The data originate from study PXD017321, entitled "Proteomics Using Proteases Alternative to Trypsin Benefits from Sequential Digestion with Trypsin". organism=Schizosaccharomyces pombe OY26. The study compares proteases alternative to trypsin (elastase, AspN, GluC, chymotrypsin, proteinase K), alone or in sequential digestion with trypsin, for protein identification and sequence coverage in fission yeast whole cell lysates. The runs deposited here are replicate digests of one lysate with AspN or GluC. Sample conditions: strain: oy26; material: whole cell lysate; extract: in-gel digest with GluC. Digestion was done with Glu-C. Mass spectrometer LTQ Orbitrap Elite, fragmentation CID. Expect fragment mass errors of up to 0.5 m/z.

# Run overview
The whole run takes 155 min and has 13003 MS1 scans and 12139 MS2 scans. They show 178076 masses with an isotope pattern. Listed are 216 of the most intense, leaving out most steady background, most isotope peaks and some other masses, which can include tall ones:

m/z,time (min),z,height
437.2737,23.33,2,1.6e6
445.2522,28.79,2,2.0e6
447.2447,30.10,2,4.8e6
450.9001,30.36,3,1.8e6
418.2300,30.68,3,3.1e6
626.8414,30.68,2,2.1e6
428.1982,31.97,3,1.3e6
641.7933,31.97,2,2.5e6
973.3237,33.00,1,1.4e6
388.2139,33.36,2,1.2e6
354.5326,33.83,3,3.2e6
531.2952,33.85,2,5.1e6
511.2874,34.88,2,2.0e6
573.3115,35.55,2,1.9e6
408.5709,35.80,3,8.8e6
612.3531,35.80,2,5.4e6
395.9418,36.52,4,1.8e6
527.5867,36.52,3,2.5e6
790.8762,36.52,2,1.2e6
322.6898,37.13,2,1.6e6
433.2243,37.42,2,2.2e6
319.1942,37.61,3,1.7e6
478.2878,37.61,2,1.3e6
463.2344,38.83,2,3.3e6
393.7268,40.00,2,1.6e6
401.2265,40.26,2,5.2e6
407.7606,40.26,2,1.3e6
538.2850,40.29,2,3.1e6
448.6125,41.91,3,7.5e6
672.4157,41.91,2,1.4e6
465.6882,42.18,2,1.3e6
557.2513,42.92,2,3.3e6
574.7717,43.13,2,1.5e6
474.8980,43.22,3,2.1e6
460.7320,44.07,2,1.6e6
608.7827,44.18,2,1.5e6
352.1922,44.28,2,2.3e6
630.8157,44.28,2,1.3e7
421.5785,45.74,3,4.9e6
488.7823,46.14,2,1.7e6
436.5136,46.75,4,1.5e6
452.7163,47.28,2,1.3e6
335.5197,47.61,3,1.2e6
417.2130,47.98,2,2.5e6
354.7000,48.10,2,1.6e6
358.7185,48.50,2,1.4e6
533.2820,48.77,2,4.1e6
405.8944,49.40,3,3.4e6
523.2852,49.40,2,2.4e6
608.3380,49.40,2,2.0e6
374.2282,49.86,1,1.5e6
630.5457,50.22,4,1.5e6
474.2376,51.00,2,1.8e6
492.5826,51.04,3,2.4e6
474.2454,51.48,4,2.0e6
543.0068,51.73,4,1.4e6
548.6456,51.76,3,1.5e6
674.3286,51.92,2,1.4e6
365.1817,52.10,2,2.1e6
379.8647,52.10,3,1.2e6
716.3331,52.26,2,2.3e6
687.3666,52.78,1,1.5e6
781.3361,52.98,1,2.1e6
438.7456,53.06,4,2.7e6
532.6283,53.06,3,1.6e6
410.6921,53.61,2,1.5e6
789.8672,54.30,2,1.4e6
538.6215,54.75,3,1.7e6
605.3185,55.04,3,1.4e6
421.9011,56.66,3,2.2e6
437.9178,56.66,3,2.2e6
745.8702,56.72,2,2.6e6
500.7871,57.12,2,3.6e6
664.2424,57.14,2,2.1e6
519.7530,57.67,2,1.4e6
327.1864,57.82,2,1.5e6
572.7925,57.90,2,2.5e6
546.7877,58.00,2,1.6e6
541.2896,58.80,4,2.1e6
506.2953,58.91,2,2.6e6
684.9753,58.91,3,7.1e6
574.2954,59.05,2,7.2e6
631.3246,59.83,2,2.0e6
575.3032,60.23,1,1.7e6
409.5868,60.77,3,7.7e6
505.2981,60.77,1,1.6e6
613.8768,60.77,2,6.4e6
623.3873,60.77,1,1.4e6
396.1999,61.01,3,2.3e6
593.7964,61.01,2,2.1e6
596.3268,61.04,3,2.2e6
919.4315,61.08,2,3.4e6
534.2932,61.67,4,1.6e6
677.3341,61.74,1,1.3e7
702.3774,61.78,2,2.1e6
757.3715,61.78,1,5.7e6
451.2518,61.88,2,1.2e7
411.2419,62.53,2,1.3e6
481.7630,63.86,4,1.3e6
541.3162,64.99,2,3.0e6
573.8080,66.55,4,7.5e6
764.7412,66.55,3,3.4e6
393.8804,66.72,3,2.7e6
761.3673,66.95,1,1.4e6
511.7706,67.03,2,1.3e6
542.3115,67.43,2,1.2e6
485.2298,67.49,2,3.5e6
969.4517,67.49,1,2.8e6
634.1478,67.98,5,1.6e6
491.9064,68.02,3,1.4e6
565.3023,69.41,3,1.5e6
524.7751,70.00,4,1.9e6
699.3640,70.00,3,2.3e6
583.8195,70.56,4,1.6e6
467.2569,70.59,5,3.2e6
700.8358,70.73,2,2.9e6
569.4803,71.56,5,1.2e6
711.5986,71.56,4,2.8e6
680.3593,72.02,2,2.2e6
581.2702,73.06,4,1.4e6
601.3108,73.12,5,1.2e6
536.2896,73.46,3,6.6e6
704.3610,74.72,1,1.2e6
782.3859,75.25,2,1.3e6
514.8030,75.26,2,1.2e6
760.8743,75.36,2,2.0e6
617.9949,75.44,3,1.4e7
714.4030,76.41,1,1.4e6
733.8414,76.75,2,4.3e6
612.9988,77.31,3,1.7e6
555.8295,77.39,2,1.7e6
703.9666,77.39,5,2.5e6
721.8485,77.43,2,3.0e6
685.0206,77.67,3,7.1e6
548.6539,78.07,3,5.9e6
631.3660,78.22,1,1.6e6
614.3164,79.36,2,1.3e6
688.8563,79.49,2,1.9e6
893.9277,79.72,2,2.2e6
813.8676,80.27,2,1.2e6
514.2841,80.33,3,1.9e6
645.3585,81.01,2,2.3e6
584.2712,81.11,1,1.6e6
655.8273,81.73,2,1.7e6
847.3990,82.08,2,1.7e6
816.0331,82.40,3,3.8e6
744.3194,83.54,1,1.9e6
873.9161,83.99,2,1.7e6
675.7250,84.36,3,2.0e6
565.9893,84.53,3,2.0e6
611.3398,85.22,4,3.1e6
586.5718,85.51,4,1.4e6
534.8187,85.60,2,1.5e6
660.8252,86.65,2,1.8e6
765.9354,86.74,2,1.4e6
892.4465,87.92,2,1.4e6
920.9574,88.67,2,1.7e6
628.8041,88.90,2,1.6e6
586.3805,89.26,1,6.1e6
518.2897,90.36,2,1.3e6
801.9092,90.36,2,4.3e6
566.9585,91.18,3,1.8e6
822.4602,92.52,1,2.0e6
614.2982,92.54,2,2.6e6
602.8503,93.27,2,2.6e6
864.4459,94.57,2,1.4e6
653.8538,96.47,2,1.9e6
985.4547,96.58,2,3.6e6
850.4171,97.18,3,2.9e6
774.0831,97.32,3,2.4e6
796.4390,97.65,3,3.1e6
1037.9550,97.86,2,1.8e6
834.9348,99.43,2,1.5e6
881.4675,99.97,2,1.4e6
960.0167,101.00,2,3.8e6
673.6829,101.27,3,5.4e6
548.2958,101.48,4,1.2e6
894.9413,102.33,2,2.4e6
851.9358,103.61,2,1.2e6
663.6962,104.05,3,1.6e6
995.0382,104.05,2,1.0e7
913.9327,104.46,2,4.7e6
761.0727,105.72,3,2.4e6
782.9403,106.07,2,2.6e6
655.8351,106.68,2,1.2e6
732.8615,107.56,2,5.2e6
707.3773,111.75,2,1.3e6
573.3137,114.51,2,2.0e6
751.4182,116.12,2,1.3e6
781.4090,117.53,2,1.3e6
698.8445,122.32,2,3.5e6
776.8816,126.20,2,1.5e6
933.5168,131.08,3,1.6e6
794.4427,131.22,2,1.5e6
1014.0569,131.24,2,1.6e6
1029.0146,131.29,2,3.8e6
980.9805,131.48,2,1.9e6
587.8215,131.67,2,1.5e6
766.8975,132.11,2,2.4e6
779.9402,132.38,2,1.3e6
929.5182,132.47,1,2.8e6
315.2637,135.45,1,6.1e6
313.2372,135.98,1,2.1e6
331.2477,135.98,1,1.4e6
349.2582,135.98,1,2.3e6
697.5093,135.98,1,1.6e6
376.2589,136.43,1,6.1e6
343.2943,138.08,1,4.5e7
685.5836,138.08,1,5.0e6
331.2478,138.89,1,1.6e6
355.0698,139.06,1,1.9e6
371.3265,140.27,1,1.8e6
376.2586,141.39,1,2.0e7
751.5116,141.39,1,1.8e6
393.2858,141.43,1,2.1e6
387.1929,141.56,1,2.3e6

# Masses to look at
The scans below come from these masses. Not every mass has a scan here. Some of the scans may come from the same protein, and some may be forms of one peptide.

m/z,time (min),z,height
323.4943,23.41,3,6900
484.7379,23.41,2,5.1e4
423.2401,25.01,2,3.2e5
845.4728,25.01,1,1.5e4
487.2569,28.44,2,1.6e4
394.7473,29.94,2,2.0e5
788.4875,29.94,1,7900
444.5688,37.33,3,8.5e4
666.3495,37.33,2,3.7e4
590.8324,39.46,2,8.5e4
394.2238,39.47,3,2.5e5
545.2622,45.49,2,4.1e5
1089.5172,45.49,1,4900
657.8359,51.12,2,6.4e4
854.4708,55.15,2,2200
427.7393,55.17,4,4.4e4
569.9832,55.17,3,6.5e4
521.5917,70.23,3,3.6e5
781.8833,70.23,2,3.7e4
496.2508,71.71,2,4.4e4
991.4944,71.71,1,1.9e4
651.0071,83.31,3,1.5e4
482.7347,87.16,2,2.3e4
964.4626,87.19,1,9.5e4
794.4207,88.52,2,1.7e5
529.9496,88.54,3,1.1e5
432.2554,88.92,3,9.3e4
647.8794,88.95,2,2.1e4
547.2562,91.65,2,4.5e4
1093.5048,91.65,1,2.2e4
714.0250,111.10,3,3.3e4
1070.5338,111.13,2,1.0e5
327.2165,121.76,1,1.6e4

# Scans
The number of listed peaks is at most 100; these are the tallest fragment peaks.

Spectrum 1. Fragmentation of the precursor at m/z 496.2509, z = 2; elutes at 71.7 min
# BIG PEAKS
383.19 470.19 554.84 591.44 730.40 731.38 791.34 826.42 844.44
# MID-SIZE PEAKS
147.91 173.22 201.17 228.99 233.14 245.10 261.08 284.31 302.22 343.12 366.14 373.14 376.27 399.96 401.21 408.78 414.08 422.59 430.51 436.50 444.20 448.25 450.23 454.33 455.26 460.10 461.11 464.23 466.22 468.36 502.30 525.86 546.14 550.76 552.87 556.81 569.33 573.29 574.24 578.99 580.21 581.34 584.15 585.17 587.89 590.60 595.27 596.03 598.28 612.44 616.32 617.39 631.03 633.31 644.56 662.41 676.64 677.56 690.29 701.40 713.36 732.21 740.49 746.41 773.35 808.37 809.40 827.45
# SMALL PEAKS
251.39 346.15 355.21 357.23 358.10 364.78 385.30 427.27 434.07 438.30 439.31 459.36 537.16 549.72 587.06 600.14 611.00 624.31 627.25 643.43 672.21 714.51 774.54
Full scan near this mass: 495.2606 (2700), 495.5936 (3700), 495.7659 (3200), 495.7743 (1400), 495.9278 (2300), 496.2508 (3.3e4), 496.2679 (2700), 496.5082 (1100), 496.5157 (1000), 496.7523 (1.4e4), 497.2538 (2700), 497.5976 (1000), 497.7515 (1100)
Labelled peaks:
  147.91 y1
  261.08 y2
  376.27 y3
  591.44 y5
  690.29 y6
  791.34 y7
  201.17 b2
  302.22 b3
  401.21 b4
  502.30 b5
  616.32 b6
  731.38 b7
  844.44 b8
  573.29 y5-H2O
  773.35 y7-H2O
  383.19 b4-H2O
  598.28 b6-H2O
  713.36 b7-H2O
  826.42 b8-H2O
  617.39 b6 13C
  714.51 b7-H2O 13C
  732.21 b7 13C
Assignment: TVTVTNDLE [99%]
From: Uncharacterized protein C458.02c (SPAC458.02c, Q9P3W6)

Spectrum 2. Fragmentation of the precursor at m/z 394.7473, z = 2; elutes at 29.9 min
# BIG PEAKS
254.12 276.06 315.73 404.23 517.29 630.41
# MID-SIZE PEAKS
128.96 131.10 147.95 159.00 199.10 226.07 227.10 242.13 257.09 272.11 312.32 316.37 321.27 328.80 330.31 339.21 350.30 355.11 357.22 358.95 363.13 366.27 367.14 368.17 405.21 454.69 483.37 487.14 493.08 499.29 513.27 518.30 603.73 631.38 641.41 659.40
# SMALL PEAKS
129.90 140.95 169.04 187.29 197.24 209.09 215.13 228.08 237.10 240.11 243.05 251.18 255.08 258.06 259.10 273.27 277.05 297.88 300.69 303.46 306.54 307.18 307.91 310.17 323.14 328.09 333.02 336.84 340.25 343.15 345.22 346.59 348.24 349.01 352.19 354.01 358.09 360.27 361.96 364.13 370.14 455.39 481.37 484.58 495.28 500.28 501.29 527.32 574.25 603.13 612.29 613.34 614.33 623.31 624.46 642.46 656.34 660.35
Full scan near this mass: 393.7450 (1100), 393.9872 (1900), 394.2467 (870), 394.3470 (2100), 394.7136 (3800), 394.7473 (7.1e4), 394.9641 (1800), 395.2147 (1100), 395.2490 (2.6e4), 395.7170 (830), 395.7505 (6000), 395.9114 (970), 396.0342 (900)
Labelled peaks:
  147.95 y1
  276.06 y2
  404.23 y3
  517.29 y4
  630.41 y5
  315.73 y5(2+)
  366.27 y6(2+)
  159.00 b2
  272.11 b3
  513.27 b5
  257.09 b5(2+)
  641.41 b6
  321.27 b6(2+)
  499.29 y4-H2O
  140.95 b2-H2O
  254.12 b3-H2O
  495.28 b5-H2O
  357.22 a4 or y6-H2O(2+)
  405.21 y3 13C
  518.30 y4 13C
  631.38 y5 13C
  642.46 b6 13C
Assignment: GTIIKKE [99%]
From: Uncharacterized protein C458.02c (SPAC458.02c, Q9P3W6)

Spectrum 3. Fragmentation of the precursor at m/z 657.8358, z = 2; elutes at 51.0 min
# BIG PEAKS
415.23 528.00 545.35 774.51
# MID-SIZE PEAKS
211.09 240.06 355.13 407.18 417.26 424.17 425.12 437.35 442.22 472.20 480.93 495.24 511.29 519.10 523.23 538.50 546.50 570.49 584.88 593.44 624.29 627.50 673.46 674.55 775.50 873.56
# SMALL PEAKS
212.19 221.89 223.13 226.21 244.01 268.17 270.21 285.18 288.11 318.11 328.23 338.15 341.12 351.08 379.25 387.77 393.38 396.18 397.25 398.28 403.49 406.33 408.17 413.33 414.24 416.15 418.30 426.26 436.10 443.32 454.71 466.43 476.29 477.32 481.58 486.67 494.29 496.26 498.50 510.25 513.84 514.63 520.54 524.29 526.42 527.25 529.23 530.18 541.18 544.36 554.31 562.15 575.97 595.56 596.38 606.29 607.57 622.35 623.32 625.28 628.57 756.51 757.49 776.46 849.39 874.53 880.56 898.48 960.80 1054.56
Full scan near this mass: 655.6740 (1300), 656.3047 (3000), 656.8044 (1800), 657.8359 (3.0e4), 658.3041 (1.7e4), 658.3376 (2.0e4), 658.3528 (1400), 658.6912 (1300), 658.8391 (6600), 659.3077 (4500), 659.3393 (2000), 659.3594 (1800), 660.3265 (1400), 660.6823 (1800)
Labelled peaks:
  417.26 y3
  545.35 y4
  673.46 y5
  774.51 y6
  873.56 y7
  480.93 y8(2+)
  240.06 b2
  355.13 b3
  442.22 b4
  898.48 b8
  528.00 b9(2+)
  756.51 y6-H2O
  338.15 b3-NH3
  424.17 b4-H2O
  523.23 b5-H2O
  624.29 b6-H2O
  414.24 a4
  418.30 y3 13C
  443.32 b4 13C
  546.50 y4 13C
  674.55 y5 13C
  775.50 y6 13C
  874.53 y7 13C
Assignment: [Gln->pyro-Glu]-QQDSVTKQRIE [99%]
From: Uncharacterized protein C458.02c (SPAC458.02c, Q9P3W6)

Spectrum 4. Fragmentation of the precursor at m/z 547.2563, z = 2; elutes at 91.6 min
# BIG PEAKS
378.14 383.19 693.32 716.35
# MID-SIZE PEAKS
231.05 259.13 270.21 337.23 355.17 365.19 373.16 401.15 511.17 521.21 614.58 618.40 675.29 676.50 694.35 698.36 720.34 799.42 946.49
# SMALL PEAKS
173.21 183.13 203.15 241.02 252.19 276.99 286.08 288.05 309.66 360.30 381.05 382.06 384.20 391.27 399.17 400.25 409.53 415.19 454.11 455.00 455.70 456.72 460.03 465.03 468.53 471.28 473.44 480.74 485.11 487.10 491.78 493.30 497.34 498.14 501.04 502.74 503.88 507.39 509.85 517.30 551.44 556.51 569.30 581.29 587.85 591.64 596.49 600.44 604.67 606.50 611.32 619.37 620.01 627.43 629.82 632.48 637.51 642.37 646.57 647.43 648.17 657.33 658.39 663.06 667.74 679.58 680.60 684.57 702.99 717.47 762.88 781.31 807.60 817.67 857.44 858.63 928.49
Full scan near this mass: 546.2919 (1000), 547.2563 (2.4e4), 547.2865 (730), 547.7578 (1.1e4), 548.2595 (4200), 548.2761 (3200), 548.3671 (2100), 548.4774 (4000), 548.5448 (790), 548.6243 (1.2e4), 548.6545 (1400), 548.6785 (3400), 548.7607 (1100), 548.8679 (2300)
Labelled peaks:
  378.14 y3
  693.32 y6
  288.05 b3
  401.15 b4
  569.30 b6
  716.35 b7
  946.49 b9
  259.13 y2-H2O
  675.29 y6-H2O
  183.13 b2-H2O
  270.21 b3-H2O
  383.19 b4-H2O
  698.36 b7-H2O
  799.42 b8-H2O
  928.49 b9-H2O
  373.16 a4
  384.20 b4-H2O 13C
  694.35 y6 13C
  717.47 b7 13C
Assignment: EASIPAFTEE [99%]
From: Uncharacterized protein C458.02c (SPAC458.02c, Q9P3W6)

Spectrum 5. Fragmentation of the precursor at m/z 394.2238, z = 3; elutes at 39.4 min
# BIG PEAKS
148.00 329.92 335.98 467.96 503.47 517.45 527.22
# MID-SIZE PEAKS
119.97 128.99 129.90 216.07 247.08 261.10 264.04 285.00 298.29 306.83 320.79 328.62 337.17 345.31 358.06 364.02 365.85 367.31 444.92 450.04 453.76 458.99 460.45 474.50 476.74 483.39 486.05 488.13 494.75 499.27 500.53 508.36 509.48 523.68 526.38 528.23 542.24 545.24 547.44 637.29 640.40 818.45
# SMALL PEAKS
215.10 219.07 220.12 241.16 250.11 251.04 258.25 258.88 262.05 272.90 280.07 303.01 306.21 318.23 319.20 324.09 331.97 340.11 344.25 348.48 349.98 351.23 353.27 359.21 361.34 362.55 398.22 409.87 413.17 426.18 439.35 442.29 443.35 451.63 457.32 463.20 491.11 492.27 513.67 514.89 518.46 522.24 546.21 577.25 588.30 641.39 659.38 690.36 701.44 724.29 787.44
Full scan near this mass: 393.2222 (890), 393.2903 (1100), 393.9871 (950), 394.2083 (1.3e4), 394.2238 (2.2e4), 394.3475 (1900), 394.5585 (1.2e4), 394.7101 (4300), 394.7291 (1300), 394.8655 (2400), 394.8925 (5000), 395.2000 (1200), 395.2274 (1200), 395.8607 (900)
Labelled peaks:
  148.00 y1
  247.08 y2
  522.24 y4
  637.29 y5
  724.29 y6
  483.39 y8(2+)
  547.44 y9(2+)
  216.07 b2
  344.25 b3
  457.32 b4
  659.38 b6
  329.92 b6(2+)
  787.44 b7
  467.96 b8(2+)
  517.45 b9(2+)
  458.99 b8-H2O(2+)
  508.36 b9-H2O(2+)
Assignment: SKKLSDKFVE [99%]
From: Uncharacterized protein C458.02c (SPAC458.02c, Q9P3W6)

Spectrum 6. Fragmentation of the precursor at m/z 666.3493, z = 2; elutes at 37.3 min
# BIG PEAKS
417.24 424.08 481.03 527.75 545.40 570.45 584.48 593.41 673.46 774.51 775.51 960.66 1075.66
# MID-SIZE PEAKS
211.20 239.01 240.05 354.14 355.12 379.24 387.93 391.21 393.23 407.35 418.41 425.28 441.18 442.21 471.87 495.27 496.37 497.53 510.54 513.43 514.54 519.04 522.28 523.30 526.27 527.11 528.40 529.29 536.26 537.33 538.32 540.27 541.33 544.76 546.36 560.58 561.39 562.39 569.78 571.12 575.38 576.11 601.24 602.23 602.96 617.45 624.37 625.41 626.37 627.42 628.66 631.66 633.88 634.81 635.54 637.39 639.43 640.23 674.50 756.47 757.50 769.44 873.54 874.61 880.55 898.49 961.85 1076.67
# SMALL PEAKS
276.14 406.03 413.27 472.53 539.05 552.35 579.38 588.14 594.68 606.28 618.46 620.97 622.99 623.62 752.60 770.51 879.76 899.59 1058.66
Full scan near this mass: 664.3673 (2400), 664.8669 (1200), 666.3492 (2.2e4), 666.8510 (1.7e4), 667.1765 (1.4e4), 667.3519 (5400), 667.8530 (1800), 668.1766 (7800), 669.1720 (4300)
Against scan 3, this peptide measures about 17.03 Da heavier. Shared peaks include that scan's y3, y4, y5, y6, y7 and y8(2+).
Labelled peaks:
  417.24 y3
  545.40 y4
  673.46 y5
  774.51 y6
  387.93 y6(2+)
  873.54 y7
  960.66 y8
  481.03 y8(2+)
  1075.66 y9
  538.32 y9(2+)
  756.47 y6-H2O
  1058.66 y9-NH3
  354.14 b3-H2O
  441.18 b4-H2O
  442.21 b4-NH3
  540.27 b5-H2O
  769.44 b7-H2O
  898.49 b8-NH3
  418.41 y3 13C
  546.36 y4 13C
  674.50 y5 13C
  775.51 y6 13C
  874.61 y7 13C
  899.59 b8-NH3 13C
  961.85 y8 13C
  1076.67 y9 13C
Assignment: QQDSVTKQRIE [99%]
From: Uncharacterized protein C458.02c (SPAC458.02c, Q9P3W6)

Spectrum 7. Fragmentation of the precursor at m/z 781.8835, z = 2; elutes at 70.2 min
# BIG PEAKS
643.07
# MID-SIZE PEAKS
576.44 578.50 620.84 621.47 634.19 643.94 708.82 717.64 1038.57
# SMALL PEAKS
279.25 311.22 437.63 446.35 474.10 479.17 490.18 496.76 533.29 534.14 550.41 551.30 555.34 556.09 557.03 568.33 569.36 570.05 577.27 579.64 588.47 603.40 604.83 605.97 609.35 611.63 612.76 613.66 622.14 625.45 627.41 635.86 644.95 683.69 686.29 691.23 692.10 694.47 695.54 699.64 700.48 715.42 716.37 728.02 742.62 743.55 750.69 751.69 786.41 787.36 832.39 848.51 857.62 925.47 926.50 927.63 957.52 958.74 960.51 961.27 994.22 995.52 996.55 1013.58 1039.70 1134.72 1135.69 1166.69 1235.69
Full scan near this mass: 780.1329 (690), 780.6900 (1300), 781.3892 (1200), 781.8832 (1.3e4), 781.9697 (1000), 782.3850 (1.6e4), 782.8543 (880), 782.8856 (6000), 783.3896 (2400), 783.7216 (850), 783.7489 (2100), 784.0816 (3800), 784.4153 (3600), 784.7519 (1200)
Labelled peaks:
  568.33 y4
  715.42 y5
  786.41 y6
  643.07 y10(2+)
  700.48 y11(2+)
  621.47 b5
  995.52 b8
  925.47 y7-NH3
  1038.57 y8-NH3
  634.19 y10-H2O(2+)
  1134.72 b9-NH3
  716.37 y5 13C
  787.36 y6 13C
  926.50 y7-NH3 13C
  996.55 b8 13C
  1039.70 y8-NH3 13C
  1135.69 b9-NH3 13C
Assignment: YDTQLRAFRTYE [99%]
From: Uncharacterized protein C458.02c (SPAC458.02c, Q9P3W6)

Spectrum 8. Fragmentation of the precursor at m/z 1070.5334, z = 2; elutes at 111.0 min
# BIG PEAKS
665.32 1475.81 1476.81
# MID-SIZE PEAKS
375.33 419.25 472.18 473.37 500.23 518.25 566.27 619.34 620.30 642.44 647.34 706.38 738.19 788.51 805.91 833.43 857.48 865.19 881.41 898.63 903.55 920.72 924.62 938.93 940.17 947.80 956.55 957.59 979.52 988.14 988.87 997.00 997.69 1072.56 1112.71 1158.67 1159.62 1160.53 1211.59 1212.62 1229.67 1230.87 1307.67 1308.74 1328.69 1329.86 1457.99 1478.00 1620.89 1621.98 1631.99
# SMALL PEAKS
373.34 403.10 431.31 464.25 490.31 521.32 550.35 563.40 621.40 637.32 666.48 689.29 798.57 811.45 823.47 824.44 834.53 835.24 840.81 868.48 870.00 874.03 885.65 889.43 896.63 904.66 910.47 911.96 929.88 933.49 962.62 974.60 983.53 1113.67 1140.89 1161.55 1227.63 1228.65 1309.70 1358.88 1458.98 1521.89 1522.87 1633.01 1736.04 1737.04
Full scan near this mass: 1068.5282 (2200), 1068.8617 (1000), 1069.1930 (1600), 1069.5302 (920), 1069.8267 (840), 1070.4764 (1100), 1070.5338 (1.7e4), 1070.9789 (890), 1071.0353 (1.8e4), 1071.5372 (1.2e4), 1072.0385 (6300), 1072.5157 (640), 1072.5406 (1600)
Labelled peaks:
  619.34 y6
  962.62 y9
  1307.67 y12
  1475.81 y14
  566.27 b5
  665.32 b6
  833.43 b8
  1521.89 b14
  1620.89 b15
  1736.04 b16
  947.80 b18(2+)
  647.34 b6-H2O
  1160.53 b11-H2O
  637.32 a6
  997.00 y19(2+) or b19(2+)
  666.48 b6 13C
  1161.55 b11-H2O 13C
  1308.74 y12 13C
  1476.81 y14 13C
  1522.87 b14 13C
  1621.98 b15 13C
  1737.04 b16 13C
Assignment: FDFVGVPAPFTKSQVDSAVE [99%]
From: Uncharacterized protein C458.02c (SPAC458.02c, Q9P3W6)

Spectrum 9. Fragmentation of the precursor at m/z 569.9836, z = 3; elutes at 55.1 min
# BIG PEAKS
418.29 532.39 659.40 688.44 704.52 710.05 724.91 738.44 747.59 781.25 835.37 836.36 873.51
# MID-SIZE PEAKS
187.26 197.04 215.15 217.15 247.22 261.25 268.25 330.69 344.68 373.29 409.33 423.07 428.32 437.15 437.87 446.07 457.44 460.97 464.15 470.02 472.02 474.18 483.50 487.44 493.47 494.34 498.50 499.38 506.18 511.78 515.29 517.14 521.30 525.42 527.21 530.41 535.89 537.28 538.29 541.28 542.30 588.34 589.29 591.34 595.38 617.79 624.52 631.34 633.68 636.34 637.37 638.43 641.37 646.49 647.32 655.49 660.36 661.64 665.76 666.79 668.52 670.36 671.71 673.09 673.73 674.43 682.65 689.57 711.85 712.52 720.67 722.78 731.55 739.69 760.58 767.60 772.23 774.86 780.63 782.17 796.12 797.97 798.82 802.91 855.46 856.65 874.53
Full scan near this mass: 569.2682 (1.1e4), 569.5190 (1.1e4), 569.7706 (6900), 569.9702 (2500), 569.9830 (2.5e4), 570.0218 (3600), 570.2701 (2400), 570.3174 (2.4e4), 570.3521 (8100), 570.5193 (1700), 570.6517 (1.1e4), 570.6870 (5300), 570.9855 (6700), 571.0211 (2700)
Labelled peaks:
  247.22 y2
  591.34 y5
  738.44 y6
  835.37 y7
  418.29 y7(2+)
  646.49 y11(2+)
  711.85 y12(2+)
  747.59 y13(2+)
  797.97 y14(2+)
  215.15 b2
  873.51 b8
  437.15 b8(2+)
  731.55 b13(2+)
  781.25 b14(2+)
  187.26 a2
  836.36 y7 13C
  874.53 b8 13C
Assignment: LTAMKKTVPFKSEVE [99%]
From: Uncharacterized protein C458.02c (SPAC458.02c, Q9P3W6)

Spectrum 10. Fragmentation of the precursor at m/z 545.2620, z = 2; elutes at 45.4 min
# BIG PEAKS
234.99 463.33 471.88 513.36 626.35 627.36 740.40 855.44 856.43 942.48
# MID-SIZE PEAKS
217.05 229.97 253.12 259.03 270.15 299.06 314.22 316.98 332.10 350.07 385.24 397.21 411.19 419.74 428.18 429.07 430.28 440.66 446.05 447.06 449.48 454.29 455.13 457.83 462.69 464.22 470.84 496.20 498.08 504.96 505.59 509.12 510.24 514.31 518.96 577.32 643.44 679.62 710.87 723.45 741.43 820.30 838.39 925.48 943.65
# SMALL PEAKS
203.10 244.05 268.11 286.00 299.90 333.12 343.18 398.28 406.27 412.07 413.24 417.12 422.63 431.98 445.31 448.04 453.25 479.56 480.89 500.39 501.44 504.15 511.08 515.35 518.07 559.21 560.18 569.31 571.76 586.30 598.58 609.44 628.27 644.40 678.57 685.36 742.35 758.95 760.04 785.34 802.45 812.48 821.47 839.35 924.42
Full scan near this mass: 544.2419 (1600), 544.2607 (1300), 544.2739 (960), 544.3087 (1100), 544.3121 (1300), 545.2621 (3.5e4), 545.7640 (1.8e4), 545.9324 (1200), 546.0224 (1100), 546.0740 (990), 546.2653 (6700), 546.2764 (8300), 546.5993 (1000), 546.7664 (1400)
Labelled peaks:
  234.99 y2
  350.07 y3
  577.32 y5
  820.30 y7
  270.15 b2
  385.24 b3
  513.36 b4
  626.35 b5
  740.40 b6
  855.44 b7
  428.18 b7(2+)
  942.48 b8
  471.88 b8(2+)
  217.05 y2-H2O
  332.10 y3-H2O
  559.21 y5-H2O
  253.12 b2-NH3
  609.44 b5-NH3
  723.45 b6-NH3
  838.39 b7-NH3
  924.42 b8-H2O
  925.48 b8-NH3
  514.31 b4 13C
  627.36 b5 13C
  741.43 b6 13C
  821.47 y7 13C
  839.35 b7-NH3 13C
  856.43 b7 13C
  943.65 b8 13C
Assignment: LRDQLNDSE [99%]
From: Uncharacterized protein C458.02c (SPAC458.02c, Q9P3W6)

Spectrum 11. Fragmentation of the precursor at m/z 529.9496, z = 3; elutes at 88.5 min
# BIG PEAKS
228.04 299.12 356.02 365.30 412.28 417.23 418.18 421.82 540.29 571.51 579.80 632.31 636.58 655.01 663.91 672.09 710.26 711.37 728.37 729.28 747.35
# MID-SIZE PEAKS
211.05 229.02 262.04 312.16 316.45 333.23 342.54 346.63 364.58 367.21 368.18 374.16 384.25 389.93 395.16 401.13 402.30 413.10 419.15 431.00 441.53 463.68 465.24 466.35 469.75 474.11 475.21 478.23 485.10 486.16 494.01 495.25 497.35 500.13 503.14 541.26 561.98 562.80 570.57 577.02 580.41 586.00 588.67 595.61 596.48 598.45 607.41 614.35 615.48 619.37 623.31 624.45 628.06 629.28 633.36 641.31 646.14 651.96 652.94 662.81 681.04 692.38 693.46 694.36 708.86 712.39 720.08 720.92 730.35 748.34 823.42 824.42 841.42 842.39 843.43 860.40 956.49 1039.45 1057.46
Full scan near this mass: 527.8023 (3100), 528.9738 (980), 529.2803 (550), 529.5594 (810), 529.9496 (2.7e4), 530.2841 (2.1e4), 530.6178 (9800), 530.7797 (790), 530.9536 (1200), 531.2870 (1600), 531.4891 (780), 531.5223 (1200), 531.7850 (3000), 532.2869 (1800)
Labelled peaks:
  262.04 y2
  418.18 y3
  632.31 y5
  747.35 y6
  374.16 y6(2+)
  860.40 y7
  431.00 y7(2+)
  681.04 y12(2+)
  228.04 b2
  299.12 b3
  412.28 b4
  540.29 b5
  641.31 b6
  728.37 b7
  841.42 b8
  956.49 b9
  1057.46 b10
  586.00 b11(2+)
  663.91 b12(2+)
  720.92 b13(2+)
  401.13 y3-NH3
  614.35 y5-H2O
  211.05 b2-NH3
  623.31 b6-H2O
  823.42 b8-H2O
  469.75 b9-H2O(2+)
  655.01 b12-H2O(2+)
  384.25 a4
  413.10 b4 13C
  419.15 y3 13C
  541.26 b5 13C
  633.36 y5 13C
  748.34 y6 13C
Assignment: LNALQTSIDTIRNE [99%]
From: Uncharacterized protein C458.02c (SPAC458.02c, Q9P3W6)

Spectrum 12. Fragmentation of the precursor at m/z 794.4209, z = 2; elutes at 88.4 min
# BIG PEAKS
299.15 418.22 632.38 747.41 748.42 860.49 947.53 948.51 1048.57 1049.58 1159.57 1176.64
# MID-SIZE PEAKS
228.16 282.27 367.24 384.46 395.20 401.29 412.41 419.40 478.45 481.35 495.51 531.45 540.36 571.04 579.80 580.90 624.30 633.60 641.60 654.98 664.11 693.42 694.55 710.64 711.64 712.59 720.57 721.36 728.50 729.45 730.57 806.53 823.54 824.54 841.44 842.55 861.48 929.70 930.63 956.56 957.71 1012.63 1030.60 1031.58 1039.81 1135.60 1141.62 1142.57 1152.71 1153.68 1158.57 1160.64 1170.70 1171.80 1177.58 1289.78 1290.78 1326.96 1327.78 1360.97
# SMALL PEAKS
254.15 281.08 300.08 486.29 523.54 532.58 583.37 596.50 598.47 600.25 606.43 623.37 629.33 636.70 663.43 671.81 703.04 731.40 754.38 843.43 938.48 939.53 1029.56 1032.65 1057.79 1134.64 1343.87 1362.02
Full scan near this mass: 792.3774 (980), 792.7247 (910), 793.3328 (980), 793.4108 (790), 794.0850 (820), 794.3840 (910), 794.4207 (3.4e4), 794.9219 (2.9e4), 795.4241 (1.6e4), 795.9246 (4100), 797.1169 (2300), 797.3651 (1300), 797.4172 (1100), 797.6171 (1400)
Same neutral mass as scan 11, in a different charge state and at about the same time. Recurring here: that scan's b5, b7, b8, b9, y3, y5, y6 and y7.
Labelled peaks:
  418.22 y3
  531.45 y4
  632.38 y5
  747.41 y6
  860.49 y7
  947.53 y8
  1048.57 y9
  1176.64 y10
  1289.78 y11
  228.16 b2
  299.15 b3
  412.41 b4
  540.36 b5
  728.50 b7
  841.44 b8
  956.56 b9
  1170.70 b11
  401.29 y3-NH3
  729.45 y6-H2O
  1030.60 y9-H2O
  1031.58 y9-NH3
  1159.57 y10-NH3
  282.27 b3-NH3
  395.20 b4-NH3
  623.37 b6-H2O
  624.30 b6-NH3
  823.54 b8-H2O
  824.54 b8-NH3
  938.48 b9-H2O
  939.53 b9-NH3
  1152.71 b11-H2O
  1029.56 a10
  419.40 y3 13C
  532.58 y4 13C
  730.57 y6-H2O 13C
  748.42 y6 13C
  861.48 y7 13C
  948.51 y8 13C
  957.71 b9 13C
  1032.65 y9-NH3 13C
  1049.58 y9 13C
  1160.64 y10-NH3 13C
  1171.80 b11 13C
  1177.58 y10 13C
  1290.78 y11 13C
Assignment: LNALQTSIDTIRNE [99%]
From: Uncharacterized protein C458.02c (SPAC458.02c, Q9P3W6)

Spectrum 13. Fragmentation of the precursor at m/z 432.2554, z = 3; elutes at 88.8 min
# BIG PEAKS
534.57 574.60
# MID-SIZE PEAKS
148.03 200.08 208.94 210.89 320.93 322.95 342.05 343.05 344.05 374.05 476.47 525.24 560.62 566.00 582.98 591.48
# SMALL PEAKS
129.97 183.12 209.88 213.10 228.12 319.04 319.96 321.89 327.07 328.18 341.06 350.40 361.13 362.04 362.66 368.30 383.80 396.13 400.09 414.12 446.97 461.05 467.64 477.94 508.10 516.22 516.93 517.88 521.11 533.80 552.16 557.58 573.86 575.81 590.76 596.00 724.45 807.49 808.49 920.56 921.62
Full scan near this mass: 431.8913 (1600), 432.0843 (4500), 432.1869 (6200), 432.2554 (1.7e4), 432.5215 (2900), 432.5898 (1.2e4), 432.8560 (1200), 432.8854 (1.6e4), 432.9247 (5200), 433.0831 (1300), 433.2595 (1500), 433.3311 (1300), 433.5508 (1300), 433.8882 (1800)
Labelled peaks:
  148.03 y1
  344.05 y3
  534.57 y9(2+)
  228.12 b2
  341.06 b3
  476.47 b8(2+)
  574.60 b10(2+)
  129.97 y1-H2O
  322.95 b3-H2O
  200.08 a2
  525.24 b9(2+) or y9-H2O(2+)
Assignment: NLLKVFHVPVE [99%]
From: Uncharacterized protein C458.02c (SPAC458.02c, Q9P3W6)

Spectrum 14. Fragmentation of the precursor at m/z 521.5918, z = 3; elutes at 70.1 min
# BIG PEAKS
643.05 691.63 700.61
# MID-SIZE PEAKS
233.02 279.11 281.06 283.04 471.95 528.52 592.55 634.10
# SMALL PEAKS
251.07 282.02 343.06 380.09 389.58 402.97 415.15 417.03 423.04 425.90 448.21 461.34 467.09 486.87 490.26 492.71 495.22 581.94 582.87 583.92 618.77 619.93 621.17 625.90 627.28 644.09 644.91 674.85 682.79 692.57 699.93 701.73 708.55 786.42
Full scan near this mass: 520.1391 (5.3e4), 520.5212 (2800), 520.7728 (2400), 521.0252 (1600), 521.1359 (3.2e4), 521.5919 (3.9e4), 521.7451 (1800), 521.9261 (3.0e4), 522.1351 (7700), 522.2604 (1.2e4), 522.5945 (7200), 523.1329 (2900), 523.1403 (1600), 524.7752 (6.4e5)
Labelled peaks:
  471.95 y7(2+)
  528.52 y8(2+)
  592.55 y9(2+)
  643.05 y10(2+)
  700.61 y11(2+)
  279.11 b2
  634.10 y10-H2O(2+)
  691.63 y11-H2O(2+)
  251.07 a2
Assignment: YDTQLRAFRTYE [99%]
From: Uncharacterized protein C458.02c (SPAC458.02c, Q9P3W6)

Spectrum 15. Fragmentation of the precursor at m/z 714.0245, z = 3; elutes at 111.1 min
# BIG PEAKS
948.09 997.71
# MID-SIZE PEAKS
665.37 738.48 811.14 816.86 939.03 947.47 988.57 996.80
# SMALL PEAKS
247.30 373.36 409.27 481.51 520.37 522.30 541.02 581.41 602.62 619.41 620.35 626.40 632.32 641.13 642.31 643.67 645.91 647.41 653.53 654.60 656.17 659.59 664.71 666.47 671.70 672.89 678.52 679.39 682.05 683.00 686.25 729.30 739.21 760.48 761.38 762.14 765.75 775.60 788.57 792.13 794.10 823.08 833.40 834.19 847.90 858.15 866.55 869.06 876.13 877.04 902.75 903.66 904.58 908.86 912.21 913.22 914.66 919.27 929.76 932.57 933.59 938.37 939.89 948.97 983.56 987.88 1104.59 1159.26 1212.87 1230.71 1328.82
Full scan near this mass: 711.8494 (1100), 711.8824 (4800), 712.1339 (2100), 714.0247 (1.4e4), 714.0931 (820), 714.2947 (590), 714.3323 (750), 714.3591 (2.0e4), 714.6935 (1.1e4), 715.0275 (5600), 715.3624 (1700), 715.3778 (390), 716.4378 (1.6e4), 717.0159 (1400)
Labelled peaks:
  654.60 y12(2+)
  738.48 y14(2+)
  816.86 y16(2+)
  665.37 b6
  761.38 b14(2+)
  811.14 b15(2+)
  912.21 b17(2+)
  947.47 b18(2+)
  996.80 y19(2+) or b19(2+)
  666.47 b6 13C
Assignment: FDFVGVPAPFTKSQVDSAVE [99%]
From: Uncharacterized protein C458.02c (SPAC458.02c, Q9P3W6)

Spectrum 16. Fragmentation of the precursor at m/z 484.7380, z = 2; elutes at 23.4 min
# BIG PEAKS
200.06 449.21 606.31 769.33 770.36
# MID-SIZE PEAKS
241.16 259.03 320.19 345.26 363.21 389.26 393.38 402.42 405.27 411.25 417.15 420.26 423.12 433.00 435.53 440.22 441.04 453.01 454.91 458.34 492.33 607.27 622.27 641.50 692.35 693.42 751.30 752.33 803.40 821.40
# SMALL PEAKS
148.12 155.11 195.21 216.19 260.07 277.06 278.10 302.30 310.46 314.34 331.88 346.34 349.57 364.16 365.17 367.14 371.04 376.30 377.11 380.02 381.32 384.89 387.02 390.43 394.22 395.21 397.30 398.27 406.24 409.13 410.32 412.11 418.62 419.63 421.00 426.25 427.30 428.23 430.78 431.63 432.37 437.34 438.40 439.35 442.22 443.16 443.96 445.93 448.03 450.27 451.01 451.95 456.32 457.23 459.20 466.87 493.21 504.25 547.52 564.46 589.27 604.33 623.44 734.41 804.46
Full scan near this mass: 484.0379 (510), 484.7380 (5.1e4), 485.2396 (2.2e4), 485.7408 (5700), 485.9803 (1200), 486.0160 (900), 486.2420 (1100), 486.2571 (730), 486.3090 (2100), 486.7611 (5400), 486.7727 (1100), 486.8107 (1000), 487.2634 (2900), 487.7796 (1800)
Labelled peaks:
  148.12 y1
  277.06 y2
  405.27 y3
  606.31 y5
  769.33 y6
  449.21 y7(2+)
  200.06 b2
  363.21 b3
  692.35 b6
  821.40 b7
  411.25 b7(2+)
  259.03 y2-H2O
  589.27 y5-NH3
  751.30 y6-H2O
  345.26 b3-H2O
  803.40 b7-H2O
  364.16 b3 13C
  406.24 y3 13C
  607.27 y5 13C
  693.42 b6 13C
  770.36 y6 13C
Assignment: AKYNSKEE [99%]
From: Uncharacterized protein C458.02c (SPAC458.02c, Q9P3W6)

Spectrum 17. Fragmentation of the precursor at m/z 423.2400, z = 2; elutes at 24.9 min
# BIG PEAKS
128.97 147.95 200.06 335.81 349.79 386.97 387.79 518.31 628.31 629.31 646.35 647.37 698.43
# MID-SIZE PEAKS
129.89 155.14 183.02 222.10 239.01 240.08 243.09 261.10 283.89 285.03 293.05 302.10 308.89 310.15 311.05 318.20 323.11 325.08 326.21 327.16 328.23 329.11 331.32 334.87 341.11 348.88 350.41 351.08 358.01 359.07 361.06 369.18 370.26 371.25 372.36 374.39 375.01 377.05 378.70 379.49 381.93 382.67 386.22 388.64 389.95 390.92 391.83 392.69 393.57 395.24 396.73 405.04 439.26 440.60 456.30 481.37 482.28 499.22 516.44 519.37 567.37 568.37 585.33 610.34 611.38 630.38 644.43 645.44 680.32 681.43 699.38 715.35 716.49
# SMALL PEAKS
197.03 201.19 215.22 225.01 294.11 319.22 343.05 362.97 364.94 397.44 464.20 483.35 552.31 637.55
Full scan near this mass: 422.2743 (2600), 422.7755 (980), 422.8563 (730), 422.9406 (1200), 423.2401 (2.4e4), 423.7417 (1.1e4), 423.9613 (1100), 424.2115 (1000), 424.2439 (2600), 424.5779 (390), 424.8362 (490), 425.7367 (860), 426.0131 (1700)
Labelled peaks:
  147.95 y1
  261.10 y2
  518.31 y4
  646.35 y5
  387.79 y6(2+)
  200.06 b2
  328.23 b3
  456.30 b4
  585.33 b5
  698.43 b6
  349.79 b6(2+)
  183.02 b2-NH3
  310.15 b3-H2O
  439.26 b4-NH3
  567.37 b5-H2O
  680.32 b6-H2O
  519.37 y4 13C
  568.37 b5-H2O 13C
  647.37 y5 13C
  699.38 b6 13C
Assignment: AKQKELE [85%]

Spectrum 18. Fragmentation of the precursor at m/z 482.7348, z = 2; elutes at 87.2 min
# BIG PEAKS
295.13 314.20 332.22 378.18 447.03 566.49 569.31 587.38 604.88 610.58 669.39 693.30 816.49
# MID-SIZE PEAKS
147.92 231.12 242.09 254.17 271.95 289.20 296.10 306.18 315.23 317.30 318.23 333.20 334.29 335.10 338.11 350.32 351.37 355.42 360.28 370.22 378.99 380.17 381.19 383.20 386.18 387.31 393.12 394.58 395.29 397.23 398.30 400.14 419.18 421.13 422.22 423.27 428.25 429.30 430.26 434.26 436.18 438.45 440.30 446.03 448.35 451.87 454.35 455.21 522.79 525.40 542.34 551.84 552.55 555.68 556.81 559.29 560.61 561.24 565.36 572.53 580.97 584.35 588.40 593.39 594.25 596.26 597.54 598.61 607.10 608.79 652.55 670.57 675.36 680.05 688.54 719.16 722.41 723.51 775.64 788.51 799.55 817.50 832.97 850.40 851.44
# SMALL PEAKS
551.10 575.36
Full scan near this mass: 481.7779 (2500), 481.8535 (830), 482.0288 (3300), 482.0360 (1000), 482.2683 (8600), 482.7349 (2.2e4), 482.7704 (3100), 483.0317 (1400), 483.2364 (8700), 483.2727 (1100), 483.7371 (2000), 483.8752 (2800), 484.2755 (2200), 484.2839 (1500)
Relative to scan 4, the neutral mass is about 129.04 Da lighter. Shared peaks include that scan's y3 and y6. Moved by the same mass: scan 4's b6 to 440.30 (b5 here), b7 to 587.38 (b6 here).
Labelled peaks:
  147.92 y1
  378.18 y3
  525.40 y4
  596.26 y5
  693.30 y6
  440.30 b5
  587.38 b6
  688.54 b7
  675.36 y6-H2O
  788.51 y7-H2O
  254.17 b3-H2O
  351.37 b4-H2O
  569.31 b6-H2O
  799.55 b8-H2O
  378.99 y3 13C
  588.40 b6 13C
Assignment: ASIPAFTEE [99%]
From: Uncharacterized protein C458.02c (SPAC458.02c, Q9P3W6)

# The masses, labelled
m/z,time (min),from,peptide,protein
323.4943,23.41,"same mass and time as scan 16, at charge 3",AKYNSKEE,SPAC458.02c
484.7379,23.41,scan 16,AKYNSKEE,SPAC458.02c
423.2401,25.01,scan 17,AKQKELE,-
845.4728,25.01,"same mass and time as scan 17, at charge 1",AKQKELE,-
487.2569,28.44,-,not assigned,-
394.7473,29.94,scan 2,GTIIKKE,SPAC458.02c
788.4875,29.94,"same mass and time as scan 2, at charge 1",GTIIKKE,SPAC458.02c
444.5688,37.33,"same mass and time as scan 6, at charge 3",QQDSVTKQRIE,SPAC458.02c
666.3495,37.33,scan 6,QQDSVTKQRIE,SPAC458.02c
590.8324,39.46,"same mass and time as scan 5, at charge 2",SKKLSDKFVE,SPAC458.02c
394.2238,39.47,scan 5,SKKLSDKFVE,SPAC458.02c
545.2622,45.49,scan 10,LRDQLNDSE,SPAC458.02c
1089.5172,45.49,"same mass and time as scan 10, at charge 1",LRDQLNDSE,SPAC458.02c
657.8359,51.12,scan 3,[Gln->pyro-Glu]-QQDSVTKQRIE,SPAC458.02c
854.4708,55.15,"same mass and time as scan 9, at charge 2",LTAMKKTVPFKSEVE,SPAC458.02c
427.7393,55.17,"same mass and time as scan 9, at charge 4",LTAMKKTVPFKSEVE,SPAC458.02c
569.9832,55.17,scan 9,LTAMKKTVPFKSEVE,SPAC458.02c
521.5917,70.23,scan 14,YDTQLRAFRTYE,SPAC458.02c
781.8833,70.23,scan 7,YDTQLRAFRTYE,SPAC458.02c
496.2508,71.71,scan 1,TVTVTNDLE,SPAC458.02c
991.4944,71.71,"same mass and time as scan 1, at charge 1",TVTVTNDLE,SPAC458.02c
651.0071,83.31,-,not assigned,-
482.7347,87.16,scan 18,ASIPAFTEE,SPAC458.02c
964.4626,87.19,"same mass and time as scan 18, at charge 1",ASIPAFTEE,SPAC458.02c
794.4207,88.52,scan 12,LNALQTSIDTIRNE,SPAC458.02c
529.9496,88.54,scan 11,LNALQTSIDTIRNE,SPAC458.02c
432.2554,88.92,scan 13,NLLKVFHVPVE,SPAC458.02c
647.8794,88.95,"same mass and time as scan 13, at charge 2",NLLKVFHVPVE,SPAC458.02c
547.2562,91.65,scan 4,EASIPAFTEE,SPAC458.02c
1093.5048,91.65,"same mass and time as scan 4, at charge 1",EASIPAFTEE,SPAC458.02c
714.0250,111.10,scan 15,FDFVGVPAPFTKSQVDSAVE,SPAC458.02c
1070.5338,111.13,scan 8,FDFVGVPAPFTKSQVDSAVE,SPAC458.02c
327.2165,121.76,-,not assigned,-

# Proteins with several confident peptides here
- Scans 1, 2, 3, 4, 5, 6, 7, 8, 9, 10, 11, 12, 13, 14, 15, 16 and 18: 13 peptides of Uncharacterized protein C458.02c (SPAC458.02c, Q9P3W6). These scans cover residues 94-108, 150-163, 167-185, 232-243, 276-285, 291-301, 334-340, 381-400, 412-422, 433-440 and 455-463 of its 468 residues.